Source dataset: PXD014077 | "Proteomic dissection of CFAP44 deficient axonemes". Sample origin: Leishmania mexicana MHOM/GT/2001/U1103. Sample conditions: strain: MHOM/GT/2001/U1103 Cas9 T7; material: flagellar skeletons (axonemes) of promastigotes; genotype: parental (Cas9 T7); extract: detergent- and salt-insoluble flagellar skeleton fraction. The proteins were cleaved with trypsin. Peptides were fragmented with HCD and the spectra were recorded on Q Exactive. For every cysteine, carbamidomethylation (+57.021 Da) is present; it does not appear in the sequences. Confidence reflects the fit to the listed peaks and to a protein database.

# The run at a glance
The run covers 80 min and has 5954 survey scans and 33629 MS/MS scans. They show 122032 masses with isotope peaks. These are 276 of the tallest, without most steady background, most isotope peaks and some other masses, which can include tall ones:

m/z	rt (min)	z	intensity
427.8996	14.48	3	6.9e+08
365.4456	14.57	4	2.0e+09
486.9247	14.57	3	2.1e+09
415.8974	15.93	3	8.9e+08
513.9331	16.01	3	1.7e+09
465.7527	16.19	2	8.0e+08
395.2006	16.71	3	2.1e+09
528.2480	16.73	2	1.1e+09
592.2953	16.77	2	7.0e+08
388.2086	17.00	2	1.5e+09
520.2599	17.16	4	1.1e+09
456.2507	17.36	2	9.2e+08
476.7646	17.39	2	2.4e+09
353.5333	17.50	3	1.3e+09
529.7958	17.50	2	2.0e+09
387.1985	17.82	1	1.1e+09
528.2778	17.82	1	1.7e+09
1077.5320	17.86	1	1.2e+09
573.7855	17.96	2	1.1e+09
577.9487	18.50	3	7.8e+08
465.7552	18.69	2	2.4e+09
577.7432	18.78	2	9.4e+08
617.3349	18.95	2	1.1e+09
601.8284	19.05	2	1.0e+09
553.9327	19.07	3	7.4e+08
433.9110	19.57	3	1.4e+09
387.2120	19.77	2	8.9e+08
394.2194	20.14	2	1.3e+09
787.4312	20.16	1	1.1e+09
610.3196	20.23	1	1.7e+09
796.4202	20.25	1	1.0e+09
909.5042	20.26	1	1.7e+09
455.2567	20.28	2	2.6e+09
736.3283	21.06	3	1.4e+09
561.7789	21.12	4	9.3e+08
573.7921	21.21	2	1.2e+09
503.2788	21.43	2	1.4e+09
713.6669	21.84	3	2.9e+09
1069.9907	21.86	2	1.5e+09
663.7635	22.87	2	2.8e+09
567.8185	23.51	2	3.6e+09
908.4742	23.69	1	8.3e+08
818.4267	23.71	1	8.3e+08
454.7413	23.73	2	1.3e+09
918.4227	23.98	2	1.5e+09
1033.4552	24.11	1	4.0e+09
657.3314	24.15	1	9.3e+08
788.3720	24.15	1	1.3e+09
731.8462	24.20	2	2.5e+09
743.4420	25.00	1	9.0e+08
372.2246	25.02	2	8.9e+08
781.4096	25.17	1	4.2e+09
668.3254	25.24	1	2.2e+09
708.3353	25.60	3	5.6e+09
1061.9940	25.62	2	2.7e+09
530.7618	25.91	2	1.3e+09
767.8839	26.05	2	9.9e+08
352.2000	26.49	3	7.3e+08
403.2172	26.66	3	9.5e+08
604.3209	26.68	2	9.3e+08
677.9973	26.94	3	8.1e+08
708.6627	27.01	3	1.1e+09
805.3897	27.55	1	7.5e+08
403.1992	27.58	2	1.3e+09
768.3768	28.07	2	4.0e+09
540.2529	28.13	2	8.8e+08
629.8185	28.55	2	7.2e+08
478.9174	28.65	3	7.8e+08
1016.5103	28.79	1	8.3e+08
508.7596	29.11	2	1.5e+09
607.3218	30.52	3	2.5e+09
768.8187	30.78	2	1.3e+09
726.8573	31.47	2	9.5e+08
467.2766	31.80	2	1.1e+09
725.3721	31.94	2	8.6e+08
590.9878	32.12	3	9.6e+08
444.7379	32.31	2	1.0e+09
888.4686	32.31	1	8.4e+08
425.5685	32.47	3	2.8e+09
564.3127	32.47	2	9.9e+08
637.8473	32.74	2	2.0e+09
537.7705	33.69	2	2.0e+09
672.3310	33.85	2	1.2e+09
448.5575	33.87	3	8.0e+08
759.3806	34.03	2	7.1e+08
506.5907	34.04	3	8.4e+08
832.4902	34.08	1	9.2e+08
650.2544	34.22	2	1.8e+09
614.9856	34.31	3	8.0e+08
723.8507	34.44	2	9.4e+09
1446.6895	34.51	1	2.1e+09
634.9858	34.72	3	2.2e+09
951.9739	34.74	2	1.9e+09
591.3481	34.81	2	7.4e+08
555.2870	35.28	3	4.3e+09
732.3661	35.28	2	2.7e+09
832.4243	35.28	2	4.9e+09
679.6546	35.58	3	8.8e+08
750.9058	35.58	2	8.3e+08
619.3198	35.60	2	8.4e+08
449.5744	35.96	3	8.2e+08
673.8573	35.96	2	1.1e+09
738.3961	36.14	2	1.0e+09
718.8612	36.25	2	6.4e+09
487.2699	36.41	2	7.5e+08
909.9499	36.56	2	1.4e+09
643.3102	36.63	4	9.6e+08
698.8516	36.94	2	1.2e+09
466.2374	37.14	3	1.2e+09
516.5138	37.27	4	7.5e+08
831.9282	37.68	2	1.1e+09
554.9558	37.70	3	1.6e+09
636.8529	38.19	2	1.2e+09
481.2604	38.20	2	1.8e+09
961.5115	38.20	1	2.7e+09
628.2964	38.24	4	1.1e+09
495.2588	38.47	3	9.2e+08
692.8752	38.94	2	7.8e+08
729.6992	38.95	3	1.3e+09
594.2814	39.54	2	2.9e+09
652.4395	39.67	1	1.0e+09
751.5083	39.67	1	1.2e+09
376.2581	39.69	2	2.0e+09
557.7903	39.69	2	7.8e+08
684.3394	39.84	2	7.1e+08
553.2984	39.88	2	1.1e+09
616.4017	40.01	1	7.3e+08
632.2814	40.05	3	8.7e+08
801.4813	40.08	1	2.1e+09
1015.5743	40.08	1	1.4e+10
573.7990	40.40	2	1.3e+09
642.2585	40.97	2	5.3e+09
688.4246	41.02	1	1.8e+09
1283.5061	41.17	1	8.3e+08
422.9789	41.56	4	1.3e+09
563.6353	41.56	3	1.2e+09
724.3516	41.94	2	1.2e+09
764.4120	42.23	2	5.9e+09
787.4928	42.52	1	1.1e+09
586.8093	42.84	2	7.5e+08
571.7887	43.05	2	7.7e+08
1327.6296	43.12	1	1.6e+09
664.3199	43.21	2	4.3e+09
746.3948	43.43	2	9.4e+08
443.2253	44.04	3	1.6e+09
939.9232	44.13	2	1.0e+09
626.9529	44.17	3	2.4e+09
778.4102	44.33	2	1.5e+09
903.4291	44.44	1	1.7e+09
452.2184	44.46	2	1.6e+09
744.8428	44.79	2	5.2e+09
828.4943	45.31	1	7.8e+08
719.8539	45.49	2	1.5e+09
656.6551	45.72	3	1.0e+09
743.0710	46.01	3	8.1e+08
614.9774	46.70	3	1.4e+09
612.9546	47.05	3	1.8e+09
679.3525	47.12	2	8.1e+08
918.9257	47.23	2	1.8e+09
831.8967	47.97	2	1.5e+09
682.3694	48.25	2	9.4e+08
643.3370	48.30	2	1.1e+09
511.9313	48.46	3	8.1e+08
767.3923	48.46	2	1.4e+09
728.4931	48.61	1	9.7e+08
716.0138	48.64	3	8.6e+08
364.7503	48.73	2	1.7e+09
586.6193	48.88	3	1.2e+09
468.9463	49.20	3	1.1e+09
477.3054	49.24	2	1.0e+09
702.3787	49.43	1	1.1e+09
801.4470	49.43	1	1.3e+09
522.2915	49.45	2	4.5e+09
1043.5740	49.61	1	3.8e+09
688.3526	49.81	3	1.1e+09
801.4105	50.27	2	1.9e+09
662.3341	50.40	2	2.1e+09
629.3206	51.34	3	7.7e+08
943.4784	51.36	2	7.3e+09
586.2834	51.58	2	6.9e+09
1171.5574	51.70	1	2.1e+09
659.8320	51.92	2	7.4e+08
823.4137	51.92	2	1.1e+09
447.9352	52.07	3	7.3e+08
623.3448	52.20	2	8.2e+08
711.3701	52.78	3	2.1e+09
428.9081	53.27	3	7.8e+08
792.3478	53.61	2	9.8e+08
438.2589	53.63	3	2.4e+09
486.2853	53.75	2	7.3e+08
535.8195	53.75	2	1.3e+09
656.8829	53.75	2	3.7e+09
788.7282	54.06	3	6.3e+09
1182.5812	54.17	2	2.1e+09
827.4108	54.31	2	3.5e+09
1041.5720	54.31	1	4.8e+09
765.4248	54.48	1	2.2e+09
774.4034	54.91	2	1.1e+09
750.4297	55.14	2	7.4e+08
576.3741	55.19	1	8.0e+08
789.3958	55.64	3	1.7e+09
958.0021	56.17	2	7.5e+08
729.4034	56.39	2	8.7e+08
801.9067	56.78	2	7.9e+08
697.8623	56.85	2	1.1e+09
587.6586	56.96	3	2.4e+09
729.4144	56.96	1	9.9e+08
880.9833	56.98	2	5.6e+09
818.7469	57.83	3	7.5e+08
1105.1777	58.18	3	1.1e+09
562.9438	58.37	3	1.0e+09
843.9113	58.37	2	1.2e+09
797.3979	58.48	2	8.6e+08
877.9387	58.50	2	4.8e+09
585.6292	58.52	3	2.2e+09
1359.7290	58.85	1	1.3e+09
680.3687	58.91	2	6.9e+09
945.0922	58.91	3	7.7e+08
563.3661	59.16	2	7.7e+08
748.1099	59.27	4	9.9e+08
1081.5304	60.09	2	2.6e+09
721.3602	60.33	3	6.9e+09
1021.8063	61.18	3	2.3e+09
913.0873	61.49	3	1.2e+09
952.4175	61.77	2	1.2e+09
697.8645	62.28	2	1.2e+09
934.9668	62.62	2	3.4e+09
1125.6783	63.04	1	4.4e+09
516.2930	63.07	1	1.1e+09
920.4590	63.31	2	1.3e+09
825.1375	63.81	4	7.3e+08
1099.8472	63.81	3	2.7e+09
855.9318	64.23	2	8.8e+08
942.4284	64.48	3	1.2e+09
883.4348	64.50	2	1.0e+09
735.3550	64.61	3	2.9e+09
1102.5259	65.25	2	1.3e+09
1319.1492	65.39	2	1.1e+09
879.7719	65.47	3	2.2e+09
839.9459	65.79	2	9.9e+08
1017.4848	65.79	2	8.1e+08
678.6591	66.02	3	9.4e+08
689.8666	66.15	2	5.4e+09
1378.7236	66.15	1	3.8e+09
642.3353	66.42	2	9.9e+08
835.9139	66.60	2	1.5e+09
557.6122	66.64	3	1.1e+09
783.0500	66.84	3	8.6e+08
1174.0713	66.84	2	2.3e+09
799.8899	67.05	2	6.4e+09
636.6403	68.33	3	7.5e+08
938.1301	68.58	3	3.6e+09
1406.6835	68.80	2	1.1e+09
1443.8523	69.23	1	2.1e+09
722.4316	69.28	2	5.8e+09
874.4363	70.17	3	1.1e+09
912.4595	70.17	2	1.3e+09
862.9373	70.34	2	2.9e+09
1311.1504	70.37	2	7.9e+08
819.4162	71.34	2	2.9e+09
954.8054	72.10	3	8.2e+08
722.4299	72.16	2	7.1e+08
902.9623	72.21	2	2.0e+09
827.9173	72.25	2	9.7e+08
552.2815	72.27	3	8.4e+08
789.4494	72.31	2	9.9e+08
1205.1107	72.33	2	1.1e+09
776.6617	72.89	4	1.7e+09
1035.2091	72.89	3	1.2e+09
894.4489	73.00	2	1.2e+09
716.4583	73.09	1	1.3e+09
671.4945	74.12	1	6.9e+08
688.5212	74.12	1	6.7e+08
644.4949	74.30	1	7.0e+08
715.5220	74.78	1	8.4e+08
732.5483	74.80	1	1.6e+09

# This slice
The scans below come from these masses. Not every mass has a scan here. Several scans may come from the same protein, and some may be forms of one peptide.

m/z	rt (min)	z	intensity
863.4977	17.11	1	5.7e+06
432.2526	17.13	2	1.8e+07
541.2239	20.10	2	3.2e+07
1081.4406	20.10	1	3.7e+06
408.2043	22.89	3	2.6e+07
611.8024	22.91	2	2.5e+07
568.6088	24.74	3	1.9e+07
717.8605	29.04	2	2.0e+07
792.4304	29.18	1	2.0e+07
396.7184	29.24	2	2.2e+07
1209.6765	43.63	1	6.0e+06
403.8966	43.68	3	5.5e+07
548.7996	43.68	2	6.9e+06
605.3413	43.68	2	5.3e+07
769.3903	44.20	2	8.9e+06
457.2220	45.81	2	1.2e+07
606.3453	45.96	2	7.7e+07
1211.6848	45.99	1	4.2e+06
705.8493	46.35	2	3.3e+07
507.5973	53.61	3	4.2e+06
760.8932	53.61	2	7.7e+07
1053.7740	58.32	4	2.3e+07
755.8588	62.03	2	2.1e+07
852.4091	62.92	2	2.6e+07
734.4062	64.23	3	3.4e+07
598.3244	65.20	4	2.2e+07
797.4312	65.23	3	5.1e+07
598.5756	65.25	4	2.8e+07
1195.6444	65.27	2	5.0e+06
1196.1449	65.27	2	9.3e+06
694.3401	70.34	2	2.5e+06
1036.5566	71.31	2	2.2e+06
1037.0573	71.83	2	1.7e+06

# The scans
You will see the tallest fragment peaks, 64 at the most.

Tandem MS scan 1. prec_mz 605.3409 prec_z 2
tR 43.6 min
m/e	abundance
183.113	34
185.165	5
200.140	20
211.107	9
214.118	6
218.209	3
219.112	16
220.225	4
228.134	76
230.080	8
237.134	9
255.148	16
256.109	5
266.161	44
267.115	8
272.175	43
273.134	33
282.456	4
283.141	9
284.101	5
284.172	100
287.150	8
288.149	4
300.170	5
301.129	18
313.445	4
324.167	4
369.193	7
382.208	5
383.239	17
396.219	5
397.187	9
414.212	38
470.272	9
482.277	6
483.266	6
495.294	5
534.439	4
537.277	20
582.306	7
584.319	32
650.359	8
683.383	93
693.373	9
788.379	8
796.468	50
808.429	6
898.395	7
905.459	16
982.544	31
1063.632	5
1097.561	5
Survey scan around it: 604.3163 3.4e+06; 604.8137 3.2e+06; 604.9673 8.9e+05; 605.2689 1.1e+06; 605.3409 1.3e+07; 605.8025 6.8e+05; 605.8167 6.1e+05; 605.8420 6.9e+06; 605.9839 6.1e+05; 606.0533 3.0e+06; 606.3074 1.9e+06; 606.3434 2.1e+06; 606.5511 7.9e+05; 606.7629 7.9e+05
Peaks accounted for: 200.140 = a2, 211.107 = b2-NH3, 214.118 = internal VN, 228.134 = b2, 237.134 = internal VH, 266.161 = y2-H2O, 272.175 = internal WI-CO, 273.134 = internal NW-CO, 284.172 = y2, 300.170 = internal WI, 301.129 = internal NW, 324.167 = internal SVH, 383.239 = y3, 397.187 = b3-NH3, 414.212 = b3, 470.272 = y4, 483.266 = y8-NH3(2+), 584.319 = y5, 683.383 = y6, 796.468 = y7, 982.544 = y8
Leading candidate: INWIVNSVHK
ID confidence: high, 99%
Protein: Ribosomal protein L15 (LMXM_29_3650, E9B1D9)

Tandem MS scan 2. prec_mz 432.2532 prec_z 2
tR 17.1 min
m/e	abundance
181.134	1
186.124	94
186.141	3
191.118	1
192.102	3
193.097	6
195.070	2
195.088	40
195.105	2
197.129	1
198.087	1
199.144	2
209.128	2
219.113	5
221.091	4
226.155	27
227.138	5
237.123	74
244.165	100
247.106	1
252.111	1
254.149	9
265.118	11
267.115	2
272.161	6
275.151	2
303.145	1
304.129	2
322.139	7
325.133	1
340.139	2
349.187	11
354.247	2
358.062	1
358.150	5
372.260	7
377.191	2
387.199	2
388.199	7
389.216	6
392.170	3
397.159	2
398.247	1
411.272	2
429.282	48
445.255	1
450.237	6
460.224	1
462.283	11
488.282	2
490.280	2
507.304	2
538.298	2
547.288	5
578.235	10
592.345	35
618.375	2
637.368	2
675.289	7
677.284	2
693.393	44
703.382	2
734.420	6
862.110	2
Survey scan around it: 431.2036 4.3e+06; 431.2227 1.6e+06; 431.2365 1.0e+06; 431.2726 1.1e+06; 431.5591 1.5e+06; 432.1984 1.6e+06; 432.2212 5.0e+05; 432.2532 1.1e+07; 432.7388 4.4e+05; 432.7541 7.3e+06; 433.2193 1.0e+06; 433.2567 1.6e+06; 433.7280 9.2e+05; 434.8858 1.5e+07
Peaks accounted for: 226.155 = y2-H2O, 227.138 = y2-NH3, 244.165 = y2, 254.149 = b3-H2O, 272.161 = b3, 304.129 = internal TYG-H2O, 322.139 = internal TYG, 349.187 = internal YGK, 354.247 = y3-H2O, 372.260 = y3, 411.272 = y4-H2O, 429.282 = y4, 450.237 = internal TYGK, 592.345 = y5, 693.393 = y6
Leading candidate: GITYGKPK
ID confidence: high, 99%
Protein: Ribosomal protein L15 (LMXM_29_3650, E9B1D9)

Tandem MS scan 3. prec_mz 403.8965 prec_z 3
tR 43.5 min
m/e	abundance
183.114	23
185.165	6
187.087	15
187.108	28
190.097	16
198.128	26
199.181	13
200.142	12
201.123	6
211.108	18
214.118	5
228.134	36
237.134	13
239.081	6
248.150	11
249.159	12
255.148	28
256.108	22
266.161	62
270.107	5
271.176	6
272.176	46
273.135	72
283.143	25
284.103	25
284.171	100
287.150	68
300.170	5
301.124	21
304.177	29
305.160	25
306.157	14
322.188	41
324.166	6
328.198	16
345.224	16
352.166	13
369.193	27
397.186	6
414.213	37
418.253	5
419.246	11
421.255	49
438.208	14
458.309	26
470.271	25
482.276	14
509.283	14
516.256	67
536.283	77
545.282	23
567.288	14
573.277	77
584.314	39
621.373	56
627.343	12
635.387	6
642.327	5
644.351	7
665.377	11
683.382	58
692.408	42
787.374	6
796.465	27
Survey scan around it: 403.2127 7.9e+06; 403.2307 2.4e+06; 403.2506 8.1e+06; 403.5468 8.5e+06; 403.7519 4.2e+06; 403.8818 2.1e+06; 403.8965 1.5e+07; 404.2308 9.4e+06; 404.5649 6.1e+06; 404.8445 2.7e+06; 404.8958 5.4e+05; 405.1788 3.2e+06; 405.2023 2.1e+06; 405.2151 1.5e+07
Same neutral mass as scan 1, in a different charge state and at about the same time. Shared peaks include scan 1's b2, b3, y2, y4, y5, y6 and y7.
Peaks accounted for: 200.142 = a2, 211.108 = b2-NH3, 228.134 = b2, 266.161 = y2-H2O, 284.171 = y2, 306.157 = internal SVH-H2O, 324.166 = internal SVH, 397.186 = b3-NH3, 414.213 = b3, 438.208 = internal NSVH, 470.271 = y4, 509.283 = b4-H2O, 567.288 = y5-NH3, 584.314 = y5, 665.377 = y6-H2O, 683.382 = y6, 796.465 = y7
Leading candidate: INWIVNSVHK
ID confidence: high, 99%
Protein: Ribosomal protein L15 (LMXM_29_3650, E9B1D9)
Probably co-isolated: FRPDGVDVFR/3 at m/z 403.21, with 304.177 = b2, 322.188 = y2, 421.255 = y3, 516.256 = b4, 536.283 = y4, 573.277 = b5, 787.374 = b7

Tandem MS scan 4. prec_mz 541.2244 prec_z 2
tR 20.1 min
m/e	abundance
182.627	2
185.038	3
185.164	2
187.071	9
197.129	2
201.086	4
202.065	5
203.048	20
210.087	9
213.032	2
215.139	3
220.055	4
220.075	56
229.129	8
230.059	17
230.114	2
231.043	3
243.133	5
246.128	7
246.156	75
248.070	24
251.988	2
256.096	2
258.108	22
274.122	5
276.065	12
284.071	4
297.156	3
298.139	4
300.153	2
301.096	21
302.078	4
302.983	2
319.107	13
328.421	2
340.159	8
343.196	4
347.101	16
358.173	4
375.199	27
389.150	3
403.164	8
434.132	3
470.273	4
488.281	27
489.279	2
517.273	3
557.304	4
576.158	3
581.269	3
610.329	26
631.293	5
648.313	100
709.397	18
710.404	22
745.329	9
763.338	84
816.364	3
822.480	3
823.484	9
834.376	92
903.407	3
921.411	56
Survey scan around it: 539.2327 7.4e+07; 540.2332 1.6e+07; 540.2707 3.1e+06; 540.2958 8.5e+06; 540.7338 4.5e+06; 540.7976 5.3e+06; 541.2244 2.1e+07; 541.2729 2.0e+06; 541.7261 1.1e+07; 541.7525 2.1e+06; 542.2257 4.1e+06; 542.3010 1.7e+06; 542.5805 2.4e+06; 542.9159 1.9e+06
Peaks accounted for: 187.071 = internal AD, 201.086 = internal EA, 215.139 = internal LE-CO, 220.075 = a2, 229.129 = y2-NH3, 230.059 = b2-H2O, 243.133 = internal LE, 246.128 = internal CL-CO, 246.156 = y2, 248.070 = b2, 274.122 = internal CL, 276.065 = internal DC, 301.096 = b3-H2O, 319.107 = b3, 347.101 = internal ADC, 358.173 = y3-NH3, 375.199 = y3, 389.150 = internal DCL, 403.164 = internal CLE, 434.132 = b4, 470.273 = y4-H2O, 488.281 = y4, 576.158 = b5-H2O, 648.313 = y5, 745.329 = y6-H2O, 763.338 = y6, 816.364 = y7-H2O, 834.376 = y7, 921.411 = y8
Leading candidate: CSADCLEAR
ID confidence: high, 99%
Protein: Adenylate kinase (LMXM_23_1690, E9AWG6)

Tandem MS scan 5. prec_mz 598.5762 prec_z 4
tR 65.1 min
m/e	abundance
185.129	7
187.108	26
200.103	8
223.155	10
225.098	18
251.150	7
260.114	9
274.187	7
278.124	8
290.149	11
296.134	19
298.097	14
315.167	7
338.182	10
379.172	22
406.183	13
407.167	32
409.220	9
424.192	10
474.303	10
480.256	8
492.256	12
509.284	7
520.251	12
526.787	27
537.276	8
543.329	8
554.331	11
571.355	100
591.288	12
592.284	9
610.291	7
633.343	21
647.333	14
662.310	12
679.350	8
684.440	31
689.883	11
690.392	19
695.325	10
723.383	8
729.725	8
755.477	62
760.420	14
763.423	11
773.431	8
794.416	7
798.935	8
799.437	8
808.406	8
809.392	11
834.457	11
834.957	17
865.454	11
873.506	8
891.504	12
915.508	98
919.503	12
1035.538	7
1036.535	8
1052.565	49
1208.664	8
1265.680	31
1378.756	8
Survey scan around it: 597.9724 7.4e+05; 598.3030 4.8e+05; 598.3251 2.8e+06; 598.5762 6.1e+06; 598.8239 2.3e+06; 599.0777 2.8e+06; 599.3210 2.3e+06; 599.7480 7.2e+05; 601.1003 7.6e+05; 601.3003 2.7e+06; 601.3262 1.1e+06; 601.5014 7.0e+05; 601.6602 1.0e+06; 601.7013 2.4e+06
Peaks accounted for: 185.129 = internal IA, 187.108 = b2, 200.103 = internal QA, 223.155 = internal HI-CO, 225.098 = internal SH, 251.150 = internal HI, 274.187 = y2, 278.124 = internal ASH-H2O, 290.149 = internal AAF, 296.134 = internal ASH, 298.097 = internal HC, 315.167 = b3, 338.182 = internal SHI, 409.220 = internal ASHI, 424.192 = internal QASH, 474.303 = y4, 509.284 = y14(3+), 526.787 = y9(2+), 554.331 = y5-NH3, 571.355 = y5, 592.284 = b6-H2O, 610.291 = b6, 633.343 = y12(2+), 684.440 = y6, 689.883 = y13(2+), 723.383 = b7, 755.477 = y7, 763.423 = y14(2+), 794.416 = b8, 798.935 = y15(2+), 799.437 = y15(2+) isotope, 834.457 = y16(2+), 834.957 = y16(2+) isotope, 865.454 = b9, 915.508 = y8, 1035.538 = y9-NH3, 1036.535 = y9-NH3 isotope, 1052.565 = y9, 1208.664 = y11, 1265.680 = y12, 1378.756 = y13
Leading candidate: SVQASHIAAFLGGVHCALPSLVR at M+1
ID confidence: high, 99%
Protein: Adenylate kinase (LMXM_23_1690, E9AWG6)

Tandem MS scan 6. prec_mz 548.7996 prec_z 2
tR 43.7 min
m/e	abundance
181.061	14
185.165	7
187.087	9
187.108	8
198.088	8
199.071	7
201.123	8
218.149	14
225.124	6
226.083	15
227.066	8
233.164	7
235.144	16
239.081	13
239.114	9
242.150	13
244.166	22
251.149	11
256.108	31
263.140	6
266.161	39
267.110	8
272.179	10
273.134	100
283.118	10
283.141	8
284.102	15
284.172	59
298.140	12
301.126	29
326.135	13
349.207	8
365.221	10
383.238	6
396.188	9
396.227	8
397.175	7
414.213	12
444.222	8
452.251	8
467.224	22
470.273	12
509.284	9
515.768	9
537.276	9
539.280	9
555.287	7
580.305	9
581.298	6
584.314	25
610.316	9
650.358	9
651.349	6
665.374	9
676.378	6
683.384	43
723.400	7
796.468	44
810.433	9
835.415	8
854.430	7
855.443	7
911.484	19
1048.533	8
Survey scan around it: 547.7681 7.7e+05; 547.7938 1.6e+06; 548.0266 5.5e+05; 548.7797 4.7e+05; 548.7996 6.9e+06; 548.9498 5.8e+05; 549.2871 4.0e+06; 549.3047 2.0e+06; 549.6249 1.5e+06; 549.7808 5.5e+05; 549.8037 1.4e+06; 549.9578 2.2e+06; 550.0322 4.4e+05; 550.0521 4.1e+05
Compared with scan 1, the neutral mass is about 113.08 Da lighter. The two peak together, so the shorter may have broken off the longer in the ion source. The peaks in common include scan 1's y2, y3, y4, y5, y6 and y7. Moved by the same mass: scan 1's b3 to 301.126 (b2 here).
Peaks accounted for: 187.108 = internal SV, 266.161 = y2-H2O, 273.134 = a2, 283.118 = b2-H2O, 284.102 = b2-NH3, 284.172 = y2, 301.126 = b2, 383.238 = y3, 414.213 = b3, 470.273 = y4, 584.314 = y5, 665.374 = y6-H2O, 683.384 = y6, 796.468 = y7
Leading candidate: NWIVNSVHK
ID confidence: high, 99%
Protein: Ribosomal protein L15 (LMXM_29_3650, E9B1D9)

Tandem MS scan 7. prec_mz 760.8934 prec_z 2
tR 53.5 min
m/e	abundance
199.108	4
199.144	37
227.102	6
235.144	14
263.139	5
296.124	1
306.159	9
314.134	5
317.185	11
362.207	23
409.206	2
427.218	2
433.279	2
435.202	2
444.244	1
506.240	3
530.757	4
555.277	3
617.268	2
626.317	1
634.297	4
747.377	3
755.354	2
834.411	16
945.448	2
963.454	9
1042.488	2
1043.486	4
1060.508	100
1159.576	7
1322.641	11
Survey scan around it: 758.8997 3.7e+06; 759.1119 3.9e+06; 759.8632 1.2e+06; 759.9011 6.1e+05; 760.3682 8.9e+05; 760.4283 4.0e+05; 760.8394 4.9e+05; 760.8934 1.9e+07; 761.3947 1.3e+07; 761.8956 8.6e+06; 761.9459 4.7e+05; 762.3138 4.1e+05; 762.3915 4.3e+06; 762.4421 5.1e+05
Peaks accounted for: 199.108 = internal PE-CO, 199.144 = b2, 227.102 = internal PE, 235.144 = internal VY-CO, 263.139 = internal VY, 296.124 = internal PES-H2O, 306.159 = y2, 314.134 = internal PES, 362.207 = b3, 427.218 = internal PESL, 435.202 = y3, 506.240 = y4, 530.757 = y9(2+), 555.277 = internal PESLQ, 617.268 = y5-NH3, 626.317 = internal PESLQA, 634.297 = y5, 747.377 = y6, 834.411 = y7, 945.448 = y8-H2O, 963.454 = y8, 1042.488 = y9-H2O, 1043.486 = y9-NH3, 1060.508 = y9, 1159.576 = y10, 1322.641 = y11
Leading candidate: VVYVPESLQAEMR
ID confidence: high, 99%
Protein: Adenylate kinase (LMXM_23_1690, E9AWG6)

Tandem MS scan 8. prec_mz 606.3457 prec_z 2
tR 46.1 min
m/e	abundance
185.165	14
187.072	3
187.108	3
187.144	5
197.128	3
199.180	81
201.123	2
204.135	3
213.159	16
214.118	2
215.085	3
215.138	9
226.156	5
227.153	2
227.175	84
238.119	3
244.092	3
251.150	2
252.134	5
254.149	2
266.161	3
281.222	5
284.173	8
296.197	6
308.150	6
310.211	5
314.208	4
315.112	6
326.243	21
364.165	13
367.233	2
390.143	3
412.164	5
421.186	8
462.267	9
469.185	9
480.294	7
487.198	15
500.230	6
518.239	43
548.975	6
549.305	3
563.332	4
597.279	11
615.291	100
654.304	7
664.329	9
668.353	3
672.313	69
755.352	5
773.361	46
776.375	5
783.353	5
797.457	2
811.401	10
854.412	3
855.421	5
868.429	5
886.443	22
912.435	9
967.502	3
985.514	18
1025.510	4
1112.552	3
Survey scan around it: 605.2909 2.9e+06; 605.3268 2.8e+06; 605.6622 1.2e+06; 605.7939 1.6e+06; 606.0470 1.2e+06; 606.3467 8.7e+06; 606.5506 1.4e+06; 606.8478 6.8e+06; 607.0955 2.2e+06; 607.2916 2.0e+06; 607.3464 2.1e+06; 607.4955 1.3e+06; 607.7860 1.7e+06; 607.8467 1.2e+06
Peaks accounted for: 185.165 = internal IV-CO, 187.108 = y2-NH3, 187.144 = internal LT-CO, 197.128 = internal LT-H2O, 199.180 = a2, 204.135 = y2, 213.159 = internal IV, 215.138 = internal LT, 227.175 = b2, 252.134 = internal GPP, 296.197 = internal VLT-H2O, 308.150 = y6(2+), 314.208 = internal VLT, 315.112 = internal PGC, 326.243 = b3, 364.165 = y3, 412.164 = internal PPGC, 421.186 = y4, 469.185 = internal PPGCG, 518.239 = y5, 615.291 = y6, 672.313 = y7, 755.352 = y8-H2O, 773.361 = y8, 868.429 = y9-H2O, 886.443 = y9, 967.502 = y10-H2O, 985.514 = y10
Leading candidate: LIVLTGPPGCGK
ID confidence: high, 99%
Protein: Adenylate kinase (LMXM_23_1690, E9AWG6)

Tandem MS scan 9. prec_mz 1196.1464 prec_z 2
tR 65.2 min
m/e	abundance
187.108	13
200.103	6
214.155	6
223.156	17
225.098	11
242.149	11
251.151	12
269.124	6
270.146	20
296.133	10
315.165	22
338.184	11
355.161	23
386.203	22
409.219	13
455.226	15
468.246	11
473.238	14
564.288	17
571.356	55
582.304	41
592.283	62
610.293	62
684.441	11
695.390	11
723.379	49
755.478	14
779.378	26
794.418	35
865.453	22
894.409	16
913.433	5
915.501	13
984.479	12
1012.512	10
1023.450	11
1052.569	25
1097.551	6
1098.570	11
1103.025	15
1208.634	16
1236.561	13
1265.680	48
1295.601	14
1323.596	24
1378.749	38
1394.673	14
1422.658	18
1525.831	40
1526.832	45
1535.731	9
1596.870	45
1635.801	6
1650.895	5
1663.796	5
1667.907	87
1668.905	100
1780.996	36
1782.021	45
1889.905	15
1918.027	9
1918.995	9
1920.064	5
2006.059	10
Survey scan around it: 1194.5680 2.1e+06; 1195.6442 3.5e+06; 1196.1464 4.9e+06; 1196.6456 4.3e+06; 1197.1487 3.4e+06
Peaks accounted for: 187.108 = b2, 200.103 = internal QA, 223.156 = internal HI-CO, 225.098 = internal SH, 251.151 = internal HI, 296.133 = internal ASH, 315.165 = b3, 338.184 = internal SHI, 386.203 = b4, 409.219 = internal ASHI, 455.226 = b5-H2O, 473.238 = b5, 571.356 = y5, 582.304 = a6, 592.283 = b6-H2O, 610.293 = b6, 684.441 = y6, 723.379 = b7, 755.478 = y7, 794.418 = b8, 865.453 = b9, 915.501 = y8, 1012.512 = b10, 1052.569 = y9, 1265.680 = y12, 1378.749 = y13, 1525.831 = y14, 1526.832 = y14 isotope, 1596.870 = y15, 1635.801 = b16, 1650.895 = y16-NH3, 1667.907 = y16, 1668.905 = y16 isotope, 1780.996 = y17
Leading candidate: SVQASHIAAFLGGVHCALPSLVR at M+1
ID confidence: high, 99%
Protein: Adenylate kinase (LMXM_23_1690, E9AWG6)

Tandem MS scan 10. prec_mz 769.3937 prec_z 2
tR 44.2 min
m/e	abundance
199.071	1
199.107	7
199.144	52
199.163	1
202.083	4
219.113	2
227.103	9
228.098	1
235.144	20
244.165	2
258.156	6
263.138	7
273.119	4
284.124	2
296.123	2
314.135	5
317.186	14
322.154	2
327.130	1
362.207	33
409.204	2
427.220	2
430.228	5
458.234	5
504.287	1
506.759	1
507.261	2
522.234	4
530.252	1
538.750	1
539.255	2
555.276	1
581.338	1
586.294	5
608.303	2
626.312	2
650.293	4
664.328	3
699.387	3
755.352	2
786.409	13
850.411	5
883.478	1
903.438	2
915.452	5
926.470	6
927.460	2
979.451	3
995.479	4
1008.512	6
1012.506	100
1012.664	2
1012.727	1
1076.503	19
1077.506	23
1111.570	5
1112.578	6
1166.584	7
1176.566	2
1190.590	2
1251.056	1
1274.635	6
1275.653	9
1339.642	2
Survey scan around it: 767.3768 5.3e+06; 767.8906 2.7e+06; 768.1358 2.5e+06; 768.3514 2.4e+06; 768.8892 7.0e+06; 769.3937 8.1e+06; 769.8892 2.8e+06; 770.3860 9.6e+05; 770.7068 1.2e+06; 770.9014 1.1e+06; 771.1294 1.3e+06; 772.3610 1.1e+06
Peaks accounted for: 199.144 = b2, 258.156 = y2-CH4SO, 296.123 = internal PES-H2O, 314.135 = internal PES, 322.154 = y2, 362.207 = b3, 427.220 = internal PESL, 458.234 = y4-CH4SO, 506.759 = y9-CH4SO(2+), 507.261 = y9-CH4SO(2+) isotope, 522.234 = y4, 538.750 = y9(2+), 539.255 = y9(2+) isotope, 555.276 = internal PESLQ, 586.294 = y5-CH4SO, 626.312 = internal PESLQA, 650.293 = y5, 786.409 = y7-CH4SO, 850.411 = y7, 915.452 = y8-CH4SO, 979.451 = y8, 1012.506 = y9-CH4SO, 1076.503 = y9, 1077.506 = y9 isotope, 1111.570 = y10-CH4SO, 1112.578 = y10-CH4SO isotope, 1274.635 = y11-CH4SO
Leading candidate: VVYVPESLQAEM[+15.9949]R at M+1
ID confidence: high, 99%
Protein: Adenylate kinase (LMXM_23_1690, E9AWG6)

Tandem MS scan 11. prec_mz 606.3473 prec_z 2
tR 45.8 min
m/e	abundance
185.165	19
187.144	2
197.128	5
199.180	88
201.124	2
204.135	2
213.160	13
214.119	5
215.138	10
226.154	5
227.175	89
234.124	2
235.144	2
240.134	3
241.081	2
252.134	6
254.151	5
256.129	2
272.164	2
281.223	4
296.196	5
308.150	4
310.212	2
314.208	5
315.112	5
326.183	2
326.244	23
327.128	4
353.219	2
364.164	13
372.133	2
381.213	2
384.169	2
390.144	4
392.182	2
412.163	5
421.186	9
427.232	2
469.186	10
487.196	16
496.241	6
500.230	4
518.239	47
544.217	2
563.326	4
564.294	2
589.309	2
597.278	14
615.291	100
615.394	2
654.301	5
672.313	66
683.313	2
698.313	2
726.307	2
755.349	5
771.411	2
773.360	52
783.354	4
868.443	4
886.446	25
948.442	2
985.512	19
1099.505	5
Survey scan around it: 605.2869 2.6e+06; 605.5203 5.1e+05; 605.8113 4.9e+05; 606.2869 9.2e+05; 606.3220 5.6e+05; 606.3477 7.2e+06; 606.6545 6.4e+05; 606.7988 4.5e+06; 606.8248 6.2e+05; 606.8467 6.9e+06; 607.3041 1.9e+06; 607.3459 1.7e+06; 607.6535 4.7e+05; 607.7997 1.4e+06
The same precursor as scan 8 and at about the same time. Shared peaks include that scan's y4, y5, y6, y6(2+), y7, y8, y9 and y10.
Peaks accounted for: 185.165 = internal IV-CO, 187.144 = internal LT-CO, 197.128 = internal LT-H2O, 199.180 = a2, 204.135 = y2, 213.160 = internal IV, 215.138 = internal LT, 227.175 = b2, 252.134 = internal GPP, 256.129 = internal TGP, 296.196 = internal VLT-H2O, 308.150 = y6(2+), 314.208 = internal VLT, 315.112 = internal PGC, 326.244 = b3, 364.164 = y3, 372.133 = internal PGCG, 412.163 = internal PPGC, 421.186 = y4, 469.186 = internal PPGCG, 518.239 = y5, 615.291 = y6, 672.313 = y7, 755.349 = y8-H2O, 773.360 = y8, 886.446 = y9, 985.512 = y10
Leading candidate: LIVLTGPPGCGK
ID confidence: high, 99%
Protein: Adenylate kinase (LMXM_23_1690, E9AWG6)

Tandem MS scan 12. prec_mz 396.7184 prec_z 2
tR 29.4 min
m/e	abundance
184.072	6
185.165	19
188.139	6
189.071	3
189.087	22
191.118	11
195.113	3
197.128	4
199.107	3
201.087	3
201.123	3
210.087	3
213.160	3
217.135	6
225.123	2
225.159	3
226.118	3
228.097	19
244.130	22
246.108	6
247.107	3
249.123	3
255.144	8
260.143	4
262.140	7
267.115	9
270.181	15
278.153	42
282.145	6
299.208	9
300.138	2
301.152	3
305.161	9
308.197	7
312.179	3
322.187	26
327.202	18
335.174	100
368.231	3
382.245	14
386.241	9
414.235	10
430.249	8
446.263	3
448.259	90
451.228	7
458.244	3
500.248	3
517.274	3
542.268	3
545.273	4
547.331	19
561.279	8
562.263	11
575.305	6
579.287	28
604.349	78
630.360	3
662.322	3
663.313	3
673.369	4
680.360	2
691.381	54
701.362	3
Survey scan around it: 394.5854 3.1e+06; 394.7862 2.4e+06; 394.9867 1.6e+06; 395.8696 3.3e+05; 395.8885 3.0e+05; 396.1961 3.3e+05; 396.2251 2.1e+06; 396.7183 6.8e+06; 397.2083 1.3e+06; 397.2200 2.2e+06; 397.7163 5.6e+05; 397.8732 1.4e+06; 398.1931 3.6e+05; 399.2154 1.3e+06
Peaks accounted for: 185.165 = internal VL-CO, 189.071 = internal GM, 189.087 = b2, 213.160 = internal VL, 226.118 = internal SGV-H2O, 228.097 = b3-H2O, 244.130 = internal SGV, 246.108 = b3, 260.143 = y2-H2O, 270.181 = internal GVL, 278.153 = y2, 327.202 = internal GVLG, 335.174 = y3, 430.249 = y4-H2O, 448.259 = y4, 547.331 = y5, 604.349 = y6, 673.369 = y7-H2O, 691.381 = y7
Leading candidate: TSGVLGMK
ID confidence: high, 99%
Protein: Ribosomal protein L15 (LMXM_29_3650, E9B1D9)

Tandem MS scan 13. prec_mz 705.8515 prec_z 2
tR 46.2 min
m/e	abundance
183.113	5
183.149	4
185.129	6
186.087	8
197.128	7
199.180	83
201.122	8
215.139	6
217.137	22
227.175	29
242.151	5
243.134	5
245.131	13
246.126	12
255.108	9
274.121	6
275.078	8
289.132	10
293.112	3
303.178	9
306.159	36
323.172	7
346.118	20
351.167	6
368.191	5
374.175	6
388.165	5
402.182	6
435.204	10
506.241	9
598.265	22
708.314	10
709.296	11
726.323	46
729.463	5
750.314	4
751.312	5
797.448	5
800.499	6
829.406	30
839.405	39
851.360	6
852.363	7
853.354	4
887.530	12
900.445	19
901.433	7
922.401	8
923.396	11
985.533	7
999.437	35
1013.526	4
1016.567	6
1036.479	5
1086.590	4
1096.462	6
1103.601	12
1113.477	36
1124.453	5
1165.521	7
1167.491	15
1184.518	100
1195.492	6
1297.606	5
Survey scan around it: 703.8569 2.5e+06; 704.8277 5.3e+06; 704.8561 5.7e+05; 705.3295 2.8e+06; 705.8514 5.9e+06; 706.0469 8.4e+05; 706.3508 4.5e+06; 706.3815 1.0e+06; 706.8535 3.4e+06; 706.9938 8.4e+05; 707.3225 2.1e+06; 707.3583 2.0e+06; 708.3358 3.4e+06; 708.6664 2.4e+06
Peaks accounted for: 185.129 = internal IA, 186.087 = internal AN, 199.180 = a2, 227.175 = b2, 242.151 = internal IQ, 246.126 = internal CI-CO, 274.121 = internal CI, 275.078 = internal NC, 289.132 = y2-NH3, 293.112 = internal YE, 306.159 = y2, 346.118 = internal ANC, 388.165 = internal NCI, 402.182 = internal CIQ, 435.204 = y3, 598.265 = y4, 708.314 = y5-H2O, 709.296 = y5-NH3, 726.323 = y5, 839.405 = y6, 999.437 = y7, 1096.462 = y8-NH3, 1113.477 = y8, 1167.491 = y9-NH3, 1184.518 = y9, 1297.606 = y10
Leading candidate: LIANCIQYEMR
ID confidence: high, 99%
Protein: Adenylate kinase (LMXM_23_1690, E9AWG6)

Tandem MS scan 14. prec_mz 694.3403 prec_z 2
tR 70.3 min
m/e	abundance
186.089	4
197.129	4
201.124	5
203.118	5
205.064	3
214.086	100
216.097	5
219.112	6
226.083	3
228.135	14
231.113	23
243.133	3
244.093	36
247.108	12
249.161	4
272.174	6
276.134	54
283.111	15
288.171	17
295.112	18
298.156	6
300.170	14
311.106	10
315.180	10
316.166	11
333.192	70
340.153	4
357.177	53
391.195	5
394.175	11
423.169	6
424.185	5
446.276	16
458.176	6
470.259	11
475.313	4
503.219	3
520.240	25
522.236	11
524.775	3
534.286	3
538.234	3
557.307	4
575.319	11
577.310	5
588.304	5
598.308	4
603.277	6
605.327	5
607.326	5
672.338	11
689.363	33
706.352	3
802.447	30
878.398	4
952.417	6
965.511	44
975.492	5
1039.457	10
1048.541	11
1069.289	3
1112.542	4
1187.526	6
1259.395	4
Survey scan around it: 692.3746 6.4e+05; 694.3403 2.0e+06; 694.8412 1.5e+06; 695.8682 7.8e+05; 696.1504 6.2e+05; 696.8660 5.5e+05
Peaks accounted for: 276.134 = b3, 315.180 = y2-H2O, 316.166 = y2-NH3, 333.192 = y2, 357.177 = internal LNE, 391.195 = internal YLN, 423.169 = b4, 446.276 = y3, 458.176 = internal FM[+15.9949]Y, 470.259 = internal LNEL, 520.240 = internal YLNE, 522.236 = b5-CH4SO, 538.234 = internal M[+15.9949]YLN, 557.307 = y4-H2O, 575.319 = y4, 672.338 = y5-NH3, 689.363 = y5, 802.447 = y6, 878.398 = b8-CH4SO, 965.511 = y7, 1048.541 = y8-CH4SO, 1112.542 = y8
Leading candidate: GAFM[+15.9949]YLNELWK
ID confidence: high, 99%
Protein: Ribosomal protein L15 (LMXM_29_3650, E9B1D9)

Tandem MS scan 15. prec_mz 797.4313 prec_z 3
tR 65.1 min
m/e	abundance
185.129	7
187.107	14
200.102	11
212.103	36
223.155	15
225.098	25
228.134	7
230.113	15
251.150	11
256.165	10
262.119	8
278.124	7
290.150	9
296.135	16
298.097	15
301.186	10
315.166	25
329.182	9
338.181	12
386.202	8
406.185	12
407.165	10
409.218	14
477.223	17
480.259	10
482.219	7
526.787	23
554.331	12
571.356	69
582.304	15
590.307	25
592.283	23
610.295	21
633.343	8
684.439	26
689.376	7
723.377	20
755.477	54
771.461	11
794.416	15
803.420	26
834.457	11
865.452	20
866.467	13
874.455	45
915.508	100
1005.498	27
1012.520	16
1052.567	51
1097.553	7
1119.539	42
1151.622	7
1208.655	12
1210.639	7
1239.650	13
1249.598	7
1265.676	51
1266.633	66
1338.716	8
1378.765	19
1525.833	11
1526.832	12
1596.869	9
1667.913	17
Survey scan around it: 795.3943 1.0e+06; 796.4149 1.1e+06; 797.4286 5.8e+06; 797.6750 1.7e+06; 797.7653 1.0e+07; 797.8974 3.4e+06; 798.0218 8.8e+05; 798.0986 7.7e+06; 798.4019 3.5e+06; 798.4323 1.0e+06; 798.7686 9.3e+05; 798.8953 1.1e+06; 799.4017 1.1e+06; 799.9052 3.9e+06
Peaks accounted for: 185.129 = internal IA, 187.107 = b2, 200.102 = internal QA, 223.155 = internal HI-CO, 225.098 = internal SH, 228.134 = internal VQ, 251.150 = internal HI, 256.165 = internal IAA, 278.124 = internal ASH-H2O, 290.150 = internal AAF, 296.135 = internal ASH, 298.097 = internal HC, 315.166 = b3, 338.181 = internal SHI, 386.202 = b4, 409.218 = internal ASHI, 482.219 = internal HCAL, 526.787 = y9(2+), 554.331 = y5-NH3, 571.356 = y5, 592.283 = b6-H2O, 610.295 = b6, 633.343 = y12(2+), 684.439 = y6, 723.377 = b7, 755.477 = y7, 794.416 = b8, 834.457 = y16(2+), 865.452 = b9, 915.508 = y8, 1012.520 = b10, 1052.567 = y9, 1208.655 = y11, 1239.650 = b13, 1265.676 = y12, 1338.716 = b14, 1378.765 = y13, 1525.833 = y14, 1526.832 = y14 isotope, 1596.869 = y15, 1667.913 = y16
Leading candidate: SVQASHIAAFLGGVHCALPSLVR
ID confidence: high, 99%
Protein: Adenylate kinase (LMXM_23_1690, E9AWG6)

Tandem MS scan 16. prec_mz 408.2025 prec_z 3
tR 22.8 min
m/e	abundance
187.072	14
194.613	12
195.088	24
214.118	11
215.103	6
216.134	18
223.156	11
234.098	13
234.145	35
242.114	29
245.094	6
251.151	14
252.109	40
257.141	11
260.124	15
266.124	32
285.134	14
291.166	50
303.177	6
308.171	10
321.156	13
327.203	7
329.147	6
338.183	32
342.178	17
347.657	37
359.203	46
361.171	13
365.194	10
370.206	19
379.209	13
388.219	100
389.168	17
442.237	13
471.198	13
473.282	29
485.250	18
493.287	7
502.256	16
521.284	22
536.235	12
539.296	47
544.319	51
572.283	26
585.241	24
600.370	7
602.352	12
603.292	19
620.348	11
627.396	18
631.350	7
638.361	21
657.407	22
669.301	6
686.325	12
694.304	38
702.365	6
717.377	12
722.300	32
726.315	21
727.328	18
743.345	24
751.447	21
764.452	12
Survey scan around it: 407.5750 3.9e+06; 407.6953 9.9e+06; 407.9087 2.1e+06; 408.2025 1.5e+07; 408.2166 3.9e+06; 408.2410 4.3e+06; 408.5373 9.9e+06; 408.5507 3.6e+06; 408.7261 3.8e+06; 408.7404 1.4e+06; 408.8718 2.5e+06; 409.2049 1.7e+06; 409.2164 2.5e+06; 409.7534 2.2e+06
Peaks accounted for: 187.072 = b2, 194.613 = y4(2+), 216.134 = y2-H2O, 234.145 = y2, 242.114 = internal PGS, 252.109 = internal HGG, 291.166 = y3, 308.171 = internal GHL, 365.194 = internal GGHL, 370.206 = y4-H2O, 388.219 = y4, 389.168 = internal HGGH, 471.198 = b4, 585.241 = b6, 620.348 = y6-H2O, 638.361 = y6, 694.304 = a7, 722.300 = b7
Leading candidate: DAFHGGHLPGSK
ID confidence: high, 99%
Protein: Adenylate kinase (LMXM_23_1690, E9AWG6)

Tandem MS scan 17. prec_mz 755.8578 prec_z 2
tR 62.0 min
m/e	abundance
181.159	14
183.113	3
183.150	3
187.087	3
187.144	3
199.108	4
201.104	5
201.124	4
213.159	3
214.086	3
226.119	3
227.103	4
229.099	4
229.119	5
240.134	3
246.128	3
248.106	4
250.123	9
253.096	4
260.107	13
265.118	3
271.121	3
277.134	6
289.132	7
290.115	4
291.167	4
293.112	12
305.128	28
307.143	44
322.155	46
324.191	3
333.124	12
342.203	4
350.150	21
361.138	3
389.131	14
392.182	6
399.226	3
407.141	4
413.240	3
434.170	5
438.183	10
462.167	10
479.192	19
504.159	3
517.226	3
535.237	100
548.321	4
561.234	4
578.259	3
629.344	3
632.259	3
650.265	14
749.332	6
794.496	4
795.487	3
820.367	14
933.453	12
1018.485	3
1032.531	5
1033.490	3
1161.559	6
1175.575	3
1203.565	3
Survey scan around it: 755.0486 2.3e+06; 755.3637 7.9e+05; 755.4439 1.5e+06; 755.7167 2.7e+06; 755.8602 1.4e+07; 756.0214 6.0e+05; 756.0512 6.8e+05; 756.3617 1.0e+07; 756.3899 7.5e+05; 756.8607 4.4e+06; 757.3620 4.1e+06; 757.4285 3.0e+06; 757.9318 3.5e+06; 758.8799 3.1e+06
Peaks accounted for: 201.104 = internal PM-CO, 201.124 = internal EV-CO, 213.159 = internal VI, 229.099 = internal PM, 229.119 = internal EV, 265.118 = internal YE-CO, 289.132 = y2-H2O, 290.115 = y2-NH3, 293.112 = internal YE, 307.143 = y2, 322.155 = a2, 324.191 = internal EVI-H2O, 342.203 = internal EVI, 350.150 = b2, 389.131 = internal PMC, 392.182 = internal YEV, 399.226 = internal IAVD, 413.240 = internal EVIA, 438.183 = y3, 479.192 = b3, 504.159 = internal DPMC, 517.226 = y4-H2O, 535.237 = y4, 578.259 = b4, 632.259 = y5-H2O, 650.265 = y5, 749.332 = y6, 820.367 = y7, 933.453 = y8, 1161.559 = y10
Leading candidate: WYEVIAVDPMCK
ID confidence: high, 99%
Protein: Ribosomal protein L15 (LMXM_29_3650, E9B1D9)

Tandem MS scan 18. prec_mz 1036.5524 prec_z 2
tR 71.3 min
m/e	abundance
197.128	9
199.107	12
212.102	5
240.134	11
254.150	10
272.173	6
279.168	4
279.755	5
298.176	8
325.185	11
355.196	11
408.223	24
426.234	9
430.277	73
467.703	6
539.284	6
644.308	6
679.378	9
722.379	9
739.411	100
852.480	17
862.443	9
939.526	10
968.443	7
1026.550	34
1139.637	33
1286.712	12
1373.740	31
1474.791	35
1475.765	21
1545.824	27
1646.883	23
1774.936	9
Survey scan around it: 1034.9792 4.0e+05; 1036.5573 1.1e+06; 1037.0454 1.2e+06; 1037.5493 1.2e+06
Peaks accounted for: 197.128 = internal PV, 199.107 = b2, 254.150 = internal PVG, 298.176 = b3, 325.185 = internal PVGA, 355.196 = b4, 408.223 = b5-H2O, 426.234 = b5, 430.277 = y4, 722.379 = y7-NH3, 739.411 = y7, 939.526 = y9, 1026.550 = y10, 1139.637 = y11, 1286.712 = y12, 1373.740 = y13, 1474.791 = y14, 1545.824 = y15, 1646.883 = y16, 1774.936 = y18
Leading candidate: TPVGATATSFLSSLPPDLAAR
ID confidence: high, 99%
Protein: Adenylate kinase (LMXM_23_1690, E9AWG6)

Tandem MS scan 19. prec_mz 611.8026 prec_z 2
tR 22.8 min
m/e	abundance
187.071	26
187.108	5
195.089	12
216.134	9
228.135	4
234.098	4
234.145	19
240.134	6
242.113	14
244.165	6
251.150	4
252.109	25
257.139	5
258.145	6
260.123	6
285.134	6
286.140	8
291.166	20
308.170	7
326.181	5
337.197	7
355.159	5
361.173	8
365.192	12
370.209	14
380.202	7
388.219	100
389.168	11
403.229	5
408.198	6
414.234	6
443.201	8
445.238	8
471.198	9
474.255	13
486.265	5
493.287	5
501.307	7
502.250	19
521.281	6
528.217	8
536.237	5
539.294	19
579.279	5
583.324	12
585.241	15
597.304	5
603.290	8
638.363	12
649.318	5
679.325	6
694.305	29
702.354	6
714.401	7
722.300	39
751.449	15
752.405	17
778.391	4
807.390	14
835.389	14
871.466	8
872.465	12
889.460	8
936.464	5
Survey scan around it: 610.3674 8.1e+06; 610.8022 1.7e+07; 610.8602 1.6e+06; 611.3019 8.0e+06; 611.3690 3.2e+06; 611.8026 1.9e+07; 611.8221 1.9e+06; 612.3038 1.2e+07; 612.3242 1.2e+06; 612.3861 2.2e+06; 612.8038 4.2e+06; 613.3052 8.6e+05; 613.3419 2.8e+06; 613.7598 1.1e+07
Same neutral mass as scan 16, at another charge and at about the same time. The peaks in common include scan 16's b2, b4, b6, b7, y2, y3, y4 and y6.
Peaks accounted for: 187.071 = b2, 195.089 = internal HG, 216.134 = y2-H2O, 234.145 = y2, 242.113 = internal PGS, 251.150 = internal HL, 252.109 = internal HGG, 257.139 = internal FH-CO, 285.134 = internal FH, 291.166 = y3, 308.170 = internal GHL, 365.192 = internal GGHL, 370.209 = y4-H2O, 388.219 = y4, 389.168 = internal HGGH, 443.201 = a4, 445.238 = y9(2+), 471.198 = b4, 501.307 = y5, 528.217 = b5, 585.241 = b6, 603.290 = parent-NH3(2+), 638.363 = y6, 694.305 = a7, 722.300 = b7, 752.405 = y8, 807.390 = a8, 835.389 = b8, 889.460 = y9
Leading candidate: DAFHGGHLPGSK
ID confidence: high, 99%
Protein: Adenylate kinase (LMXM_23_1690, E9AWG6)

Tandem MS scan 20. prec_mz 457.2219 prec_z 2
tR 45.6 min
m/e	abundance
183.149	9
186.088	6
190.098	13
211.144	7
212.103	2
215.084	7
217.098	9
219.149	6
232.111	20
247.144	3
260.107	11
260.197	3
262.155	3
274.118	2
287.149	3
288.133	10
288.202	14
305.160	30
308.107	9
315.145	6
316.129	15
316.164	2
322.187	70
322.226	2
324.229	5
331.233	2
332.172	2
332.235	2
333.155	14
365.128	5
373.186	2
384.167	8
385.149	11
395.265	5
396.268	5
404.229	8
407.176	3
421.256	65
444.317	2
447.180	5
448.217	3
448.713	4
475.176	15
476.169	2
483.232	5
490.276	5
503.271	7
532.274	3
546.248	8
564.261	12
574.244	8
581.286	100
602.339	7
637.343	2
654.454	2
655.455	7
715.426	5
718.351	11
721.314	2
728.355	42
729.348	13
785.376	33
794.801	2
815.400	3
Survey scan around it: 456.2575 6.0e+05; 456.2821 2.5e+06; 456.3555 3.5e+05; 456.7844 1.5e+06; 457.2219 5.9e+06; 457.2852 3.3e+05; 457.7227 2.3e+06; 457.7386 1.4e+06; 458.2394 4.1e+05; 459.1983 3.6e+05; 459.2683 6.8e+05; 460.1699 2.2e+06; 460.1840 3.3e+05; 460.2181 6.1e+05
Peaks accounted for: 186.088 = b2, 219.149 = internal VF-CO, 232.111 = internal CV-CO, 247.144 = internal VF, 260.107 = internal CV, 305.160 = a3, 308.107 = internal FC, 315.145 = b3-H2O, 316.129 = b3-NH3, 322.187 = y2, 333.155 = b3, 365.128 = internal GFC, 404.229 = y3-NH3, 407.176 = internal FCV, 421.256 = y3, 448.217 = parent-H2O(2+), 475.176 = b4-H2O, 564.261 = y4-NH3, 574.244 = b5-H2O, 581.286 = y4, 721.314 = b6-H2O, 728.355 = y5, 785.376 = y6
Leading candidate: QGFCVFR
ID confidence: high, 99%
Protein: Ribosomal protein L15 (LMXM_29_3650, E9B1D9)

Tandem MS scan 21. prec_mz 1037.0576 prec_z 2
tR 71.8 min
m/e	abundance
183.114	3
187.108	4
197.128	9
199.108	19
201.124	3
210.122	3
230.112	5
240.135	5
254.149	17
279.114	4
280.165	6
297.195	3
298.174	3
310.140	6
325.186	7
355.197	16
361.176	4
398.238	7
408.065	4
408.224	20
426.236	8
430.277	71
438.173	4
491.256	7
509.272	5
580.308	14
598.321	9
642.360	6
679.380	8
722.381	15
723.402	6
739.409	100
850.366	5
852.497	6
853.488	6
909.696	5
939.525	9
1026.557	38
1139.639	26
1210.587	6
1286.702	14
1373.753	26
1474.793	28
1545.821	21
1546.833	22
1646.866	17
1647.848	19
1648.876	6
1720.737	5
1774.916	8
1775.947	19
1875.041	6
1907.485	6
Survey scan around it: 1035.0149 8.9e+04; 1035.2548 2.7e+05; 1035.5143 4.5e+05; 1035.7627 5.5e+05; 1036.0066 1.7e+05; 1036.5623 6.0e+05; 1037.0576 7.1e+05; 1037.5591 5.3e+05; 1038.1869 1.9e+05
Peaks accounted for: 183.114 = internal LS-H2O, 197.128 = internal PV, 199.108 = b2, 201.124 = internal LS, 230.112 = internal GAT, 254.149 = internal PVG, 280.165 = b3-H2O, 298.174 = b3, 310.140 = internal PPD, 325.186 = internal PVGA, 355.197 = b4, 398.238 = a5, 408.224 = b5-H2O, 426.236 = b5, 430.277 = y4, 509.272 = b6-H2O, 580.308 = b7-H2O, 598.321 = b7, 642.360 = y6, 722.381 = y7-NH3, 739.409 = y7, 852.497 = y8, 939.525 = y9, 1026.557 = y10, 1139.639 = y11, 1286.702 = y12, 1373.753 = y13, 1474.793 = y14, 1545.821 = y15, 1546.833 = y15 isotope, 1646.866 = y16, 1774.916 = y18
Leading candidate: TPVGATATSFLSSLPPDLAAR at M+1
ID confidence: high, 99%
Protein: Adenylate kinase (LMXM_23_1690, E9AWG6)

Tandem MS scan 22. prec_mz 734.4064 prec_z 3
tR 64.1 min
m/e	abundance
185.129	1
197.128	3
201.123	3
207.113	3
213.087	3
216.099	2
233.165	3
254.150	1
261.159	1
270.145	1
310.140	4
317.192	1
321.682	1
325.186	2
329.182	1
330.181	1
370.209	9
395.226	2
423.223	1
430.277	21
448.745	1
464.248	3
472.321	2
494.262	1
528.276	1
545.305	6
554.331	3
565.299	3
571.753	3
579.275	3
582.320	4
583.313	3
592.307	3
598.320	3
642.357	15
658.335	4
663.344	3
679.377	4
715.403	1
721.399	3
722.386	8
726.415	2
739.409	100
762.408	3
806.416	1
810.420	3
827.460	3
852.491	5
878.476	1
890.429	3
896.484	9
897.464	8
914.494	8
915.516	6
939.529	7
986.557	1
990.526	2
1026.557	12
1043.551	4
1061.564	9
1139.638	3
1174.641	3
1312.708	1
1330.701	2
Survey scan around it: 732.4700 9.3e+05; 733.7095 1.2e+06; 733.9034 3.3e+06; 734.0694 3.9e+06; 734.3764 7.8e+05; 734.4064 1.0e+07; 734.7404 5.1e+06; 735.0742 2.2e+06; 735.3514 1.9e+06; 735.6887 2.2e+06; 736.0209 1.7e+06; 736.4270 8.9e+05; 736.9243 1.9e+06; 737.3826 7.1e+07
Peaks accounted for: 185.129 = internal LA, 197.128 = internal PV, 201.123 = internal LS, 213.087 = internal PD, 233.165 = internal FL-CO, 254.150 = internal PVG, 261.159 = internal FL, 310.140 = internal PPD, 317.192 = y3, 321.682 = y6(2+), 325.186 = internal PVGA, 329.182 = internal VGAT, 370.209 = y7(2+), 395.226 = internal SLPP, 423.223 = internal LPPD, 430.277 = y4, 448.745 = b10-H2O(2+), 494.262 = internal PPDLA, 528.276 = y5-NH3, 545.305 = y5, 554.331 = b6, 565.299 = internal PPDLAA, 642.357 = y6, 721.399 = y7-H2O, 722.386 = y7-NH3, 726.415 = b8, 739.409 = y7, 827.460 = b9, 852.491 = y8, 896.484 = b10-H2O, 897.464 = b10-NH3, 914.494 = b10, 939.529 = y9, 1026.557 = y10, 1043.551 = b11-H2O, 1061.564 = b11, 1139.638 = y11, 1174.641 = b12, 1330.701 = b14-H2O
Leading candidate: KTPVGATATSFLSSLPPDLAAR at M+1
ID confidence: high, 99%
Protein: Adenylate kinase (LMXM_23_1690, E9AWG6)

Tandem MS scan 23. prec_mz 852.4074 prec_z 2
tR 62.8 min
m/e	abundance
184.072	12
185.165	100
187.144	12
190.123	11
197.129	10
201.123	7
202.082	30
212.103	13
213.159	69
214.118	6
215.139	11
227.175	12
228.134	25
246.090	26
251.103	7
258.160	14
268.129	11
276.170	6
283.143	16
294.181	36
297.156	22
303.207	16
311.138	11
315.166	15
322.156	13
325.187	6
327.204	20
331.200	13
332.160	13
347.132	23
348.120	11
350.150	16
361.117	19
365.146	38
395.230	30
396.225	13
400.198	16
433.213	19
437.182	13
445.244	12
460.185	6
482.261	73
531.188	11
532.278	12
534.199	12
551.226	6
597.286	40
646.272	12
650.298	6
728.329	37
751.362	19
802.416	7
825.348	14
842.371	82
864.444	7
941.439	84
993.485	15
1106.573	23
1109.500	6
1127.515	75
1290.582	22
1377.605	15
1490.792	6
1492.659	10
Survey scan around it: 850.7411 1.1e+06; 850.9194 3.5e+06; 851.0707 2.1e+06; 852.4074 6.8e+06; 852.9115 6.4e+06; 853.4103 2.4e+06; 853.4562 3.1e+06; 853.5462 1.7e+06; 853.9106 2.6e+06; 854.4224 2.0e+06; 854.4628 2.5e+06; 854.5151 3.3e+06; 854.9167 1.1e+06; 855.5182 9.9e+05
Peaks accounted for: 184.072 = internal NS-H2O, 185.165 = a2, 202.082 = internal NS, 213.159 = b2, 214.118 = internal VN, 228.134 = internal LN, 246.090 = internal NM, 251.103 = internal SY, 276.170 = y2-H2O, 294.181 = y2, 297.156 = internal LNS-H2O, 315.166 = internal LNS, 322.156 = internal YW-CO, 327.204 = b3, 347.132 = internal NSY-H2O, 350.150 = internal YW, 361.117 = internal NMD, 365.146 = internal NSY, 395.230 = y3, 396.225 = b4-H2O, 400.198 = internal WVN, 437.182 = internal SYW, 460.185 = internal VNMD, 482.261 = y4, 551.226 = internal NSYW, 597.286 = y5, 728.329 = y6, 825.348 = y7-NH3, 842.371 = y7, 941.439 = y8, 1109.500 = y9-H2O, 1127.515 = y9, 1290.582 = y10, 1377.605 = y11
Leading candidate: VLNSYWVNMDSTFK
ID confidence: high, 99%
Protein: Ribosomal protein L15 (LMXM_29_3650, E9B1D9)

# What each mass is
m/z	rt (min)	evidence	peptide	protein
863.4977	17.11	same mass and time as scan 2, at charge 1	GITYGKPK	Ribosomal protein L15 (E9B1D9)
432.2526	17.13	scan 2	GITYGKPK	Ribosomal protein L15 (E9B1D9)
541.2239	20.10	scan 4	CSADCLEAR	Adenylate kinase (E9AWG6)
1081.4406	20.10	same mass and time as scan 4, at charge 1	CSADCLEAR	Adenylate kinase (E9AWG6)
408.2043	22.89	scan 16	DAFHGGHLPGSK	Adenylate kinase (E9AWG6)
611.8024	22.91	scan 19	DAFHGGHLPGSK	Adenylate kinase (E9AWG6)
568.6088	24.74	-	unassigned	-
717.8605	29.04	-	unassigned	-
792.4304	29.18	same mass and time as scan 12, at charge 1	TSGVLGMK	Ribosomal protein L15 (E9B1D9)
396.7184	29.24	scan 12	TSGVLGMK	Ribosomal protein L15 (E9B1D9)
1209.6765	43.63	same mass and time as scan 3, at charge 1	INWIVNSVHK	Ribosomal protein L15 (E9B1D9)
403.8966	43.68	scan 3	INWIVNSVHK	Ribosomal protein L15 (E9B1D9)
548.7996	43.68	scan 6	NWIVNSVHK	Ribosomal protein L15 (E9B1D9)
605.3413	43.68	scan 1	INWIVNSVHK	Ribosomal protein L15 (E9B1D9)
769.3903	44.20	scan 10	VVYVPESLQAEM[+15.9949]R at M+1	Adenylate kinase (E9AWG6)
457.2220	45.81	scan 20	QGFCVFR	Ribosomal protein L15 (E9B1D9)
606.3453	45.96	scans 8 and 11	LIVLTGPPGCGK	Adenylate kinase (E9AWG6)
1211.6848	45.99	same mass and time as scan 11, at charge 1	LIVLTGPPGCGK	Adenylate kinase (E9AWG6)
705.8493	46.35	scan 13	LIANCIQYEMR	Adenylate kinase (E9AWG6)
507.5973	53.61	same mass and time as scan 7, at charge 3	VVYVPESLQAEMR	Adenylate kinase (E9AWG6)
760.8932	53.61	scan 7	VVYVPESLQAEMR	Adenylate kinase (E9AWG6)
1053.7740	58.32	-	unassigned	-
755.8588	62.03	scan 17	WYEVIAVDPMCK	Ribosomal protein L15 (E9B1D9)
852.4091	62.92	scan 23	VLNSYWVNMDSTFK	Ribosomal protein L15 (E9B1D9)
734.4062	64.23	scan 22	KTPVGATATSFLSSLPPDLAAR at M+1	Adenylate kinase (E9AWG6)
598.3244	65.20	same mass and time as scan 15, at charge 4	SVQASHIAAFLGGVHCALPSLVR	Adenylate kinase (E9AWG6)
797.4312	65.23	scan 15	SVQASHIAAFLGGVHCALPSLVR	Adenylate kinase (E9AWG6)
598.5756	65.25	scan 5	SVQASHIAAFLGGVHCALPSLVR at M+1	Adenylate kinase (E9AWG6)
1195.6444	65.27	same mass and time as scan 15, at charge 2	SVQASHIAAFLGGVHCALPSLVR	Adenylate kinase (E9AWG6)
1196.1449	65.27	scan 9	SVQASHIAAFLGGVHCALPSLVR at M+1	Adenylate kinase (E9AWG6)
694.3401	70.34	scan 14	GAFM[+15.9949]YLNELWK	Ribosomal protein L15 (E9B1D9)
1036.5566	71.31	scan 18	TPVGATATSFLSSLPPDLAAR	Adenylate kinase (E9AWG6)
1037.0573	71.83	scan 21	TPVGATATSFLSSLPPDLAAR at M+1	Adenylate kinase (E9AWG6)

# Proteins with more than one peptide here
- Scans 1, 2, 3, 6, 12, 14, 17, 20 and 23: 8 peptides of Ribosomal protein L15 (LMXM_29_3650, E9B1D9). These scans cover residues 2-12, 57-63, 78-93, 115-140 and 148-157 of its 204 residues.
- Scans 4, 5, 7, 8, 9, 10, 11, 13, 15, 16, 18, 19, 21 and 22: 8 peptides of Adenylate kinase (LMXM_23_1690, E9AWG6). These scans cover residues 74-133, 142-174 and 228-236 of its 285 residues.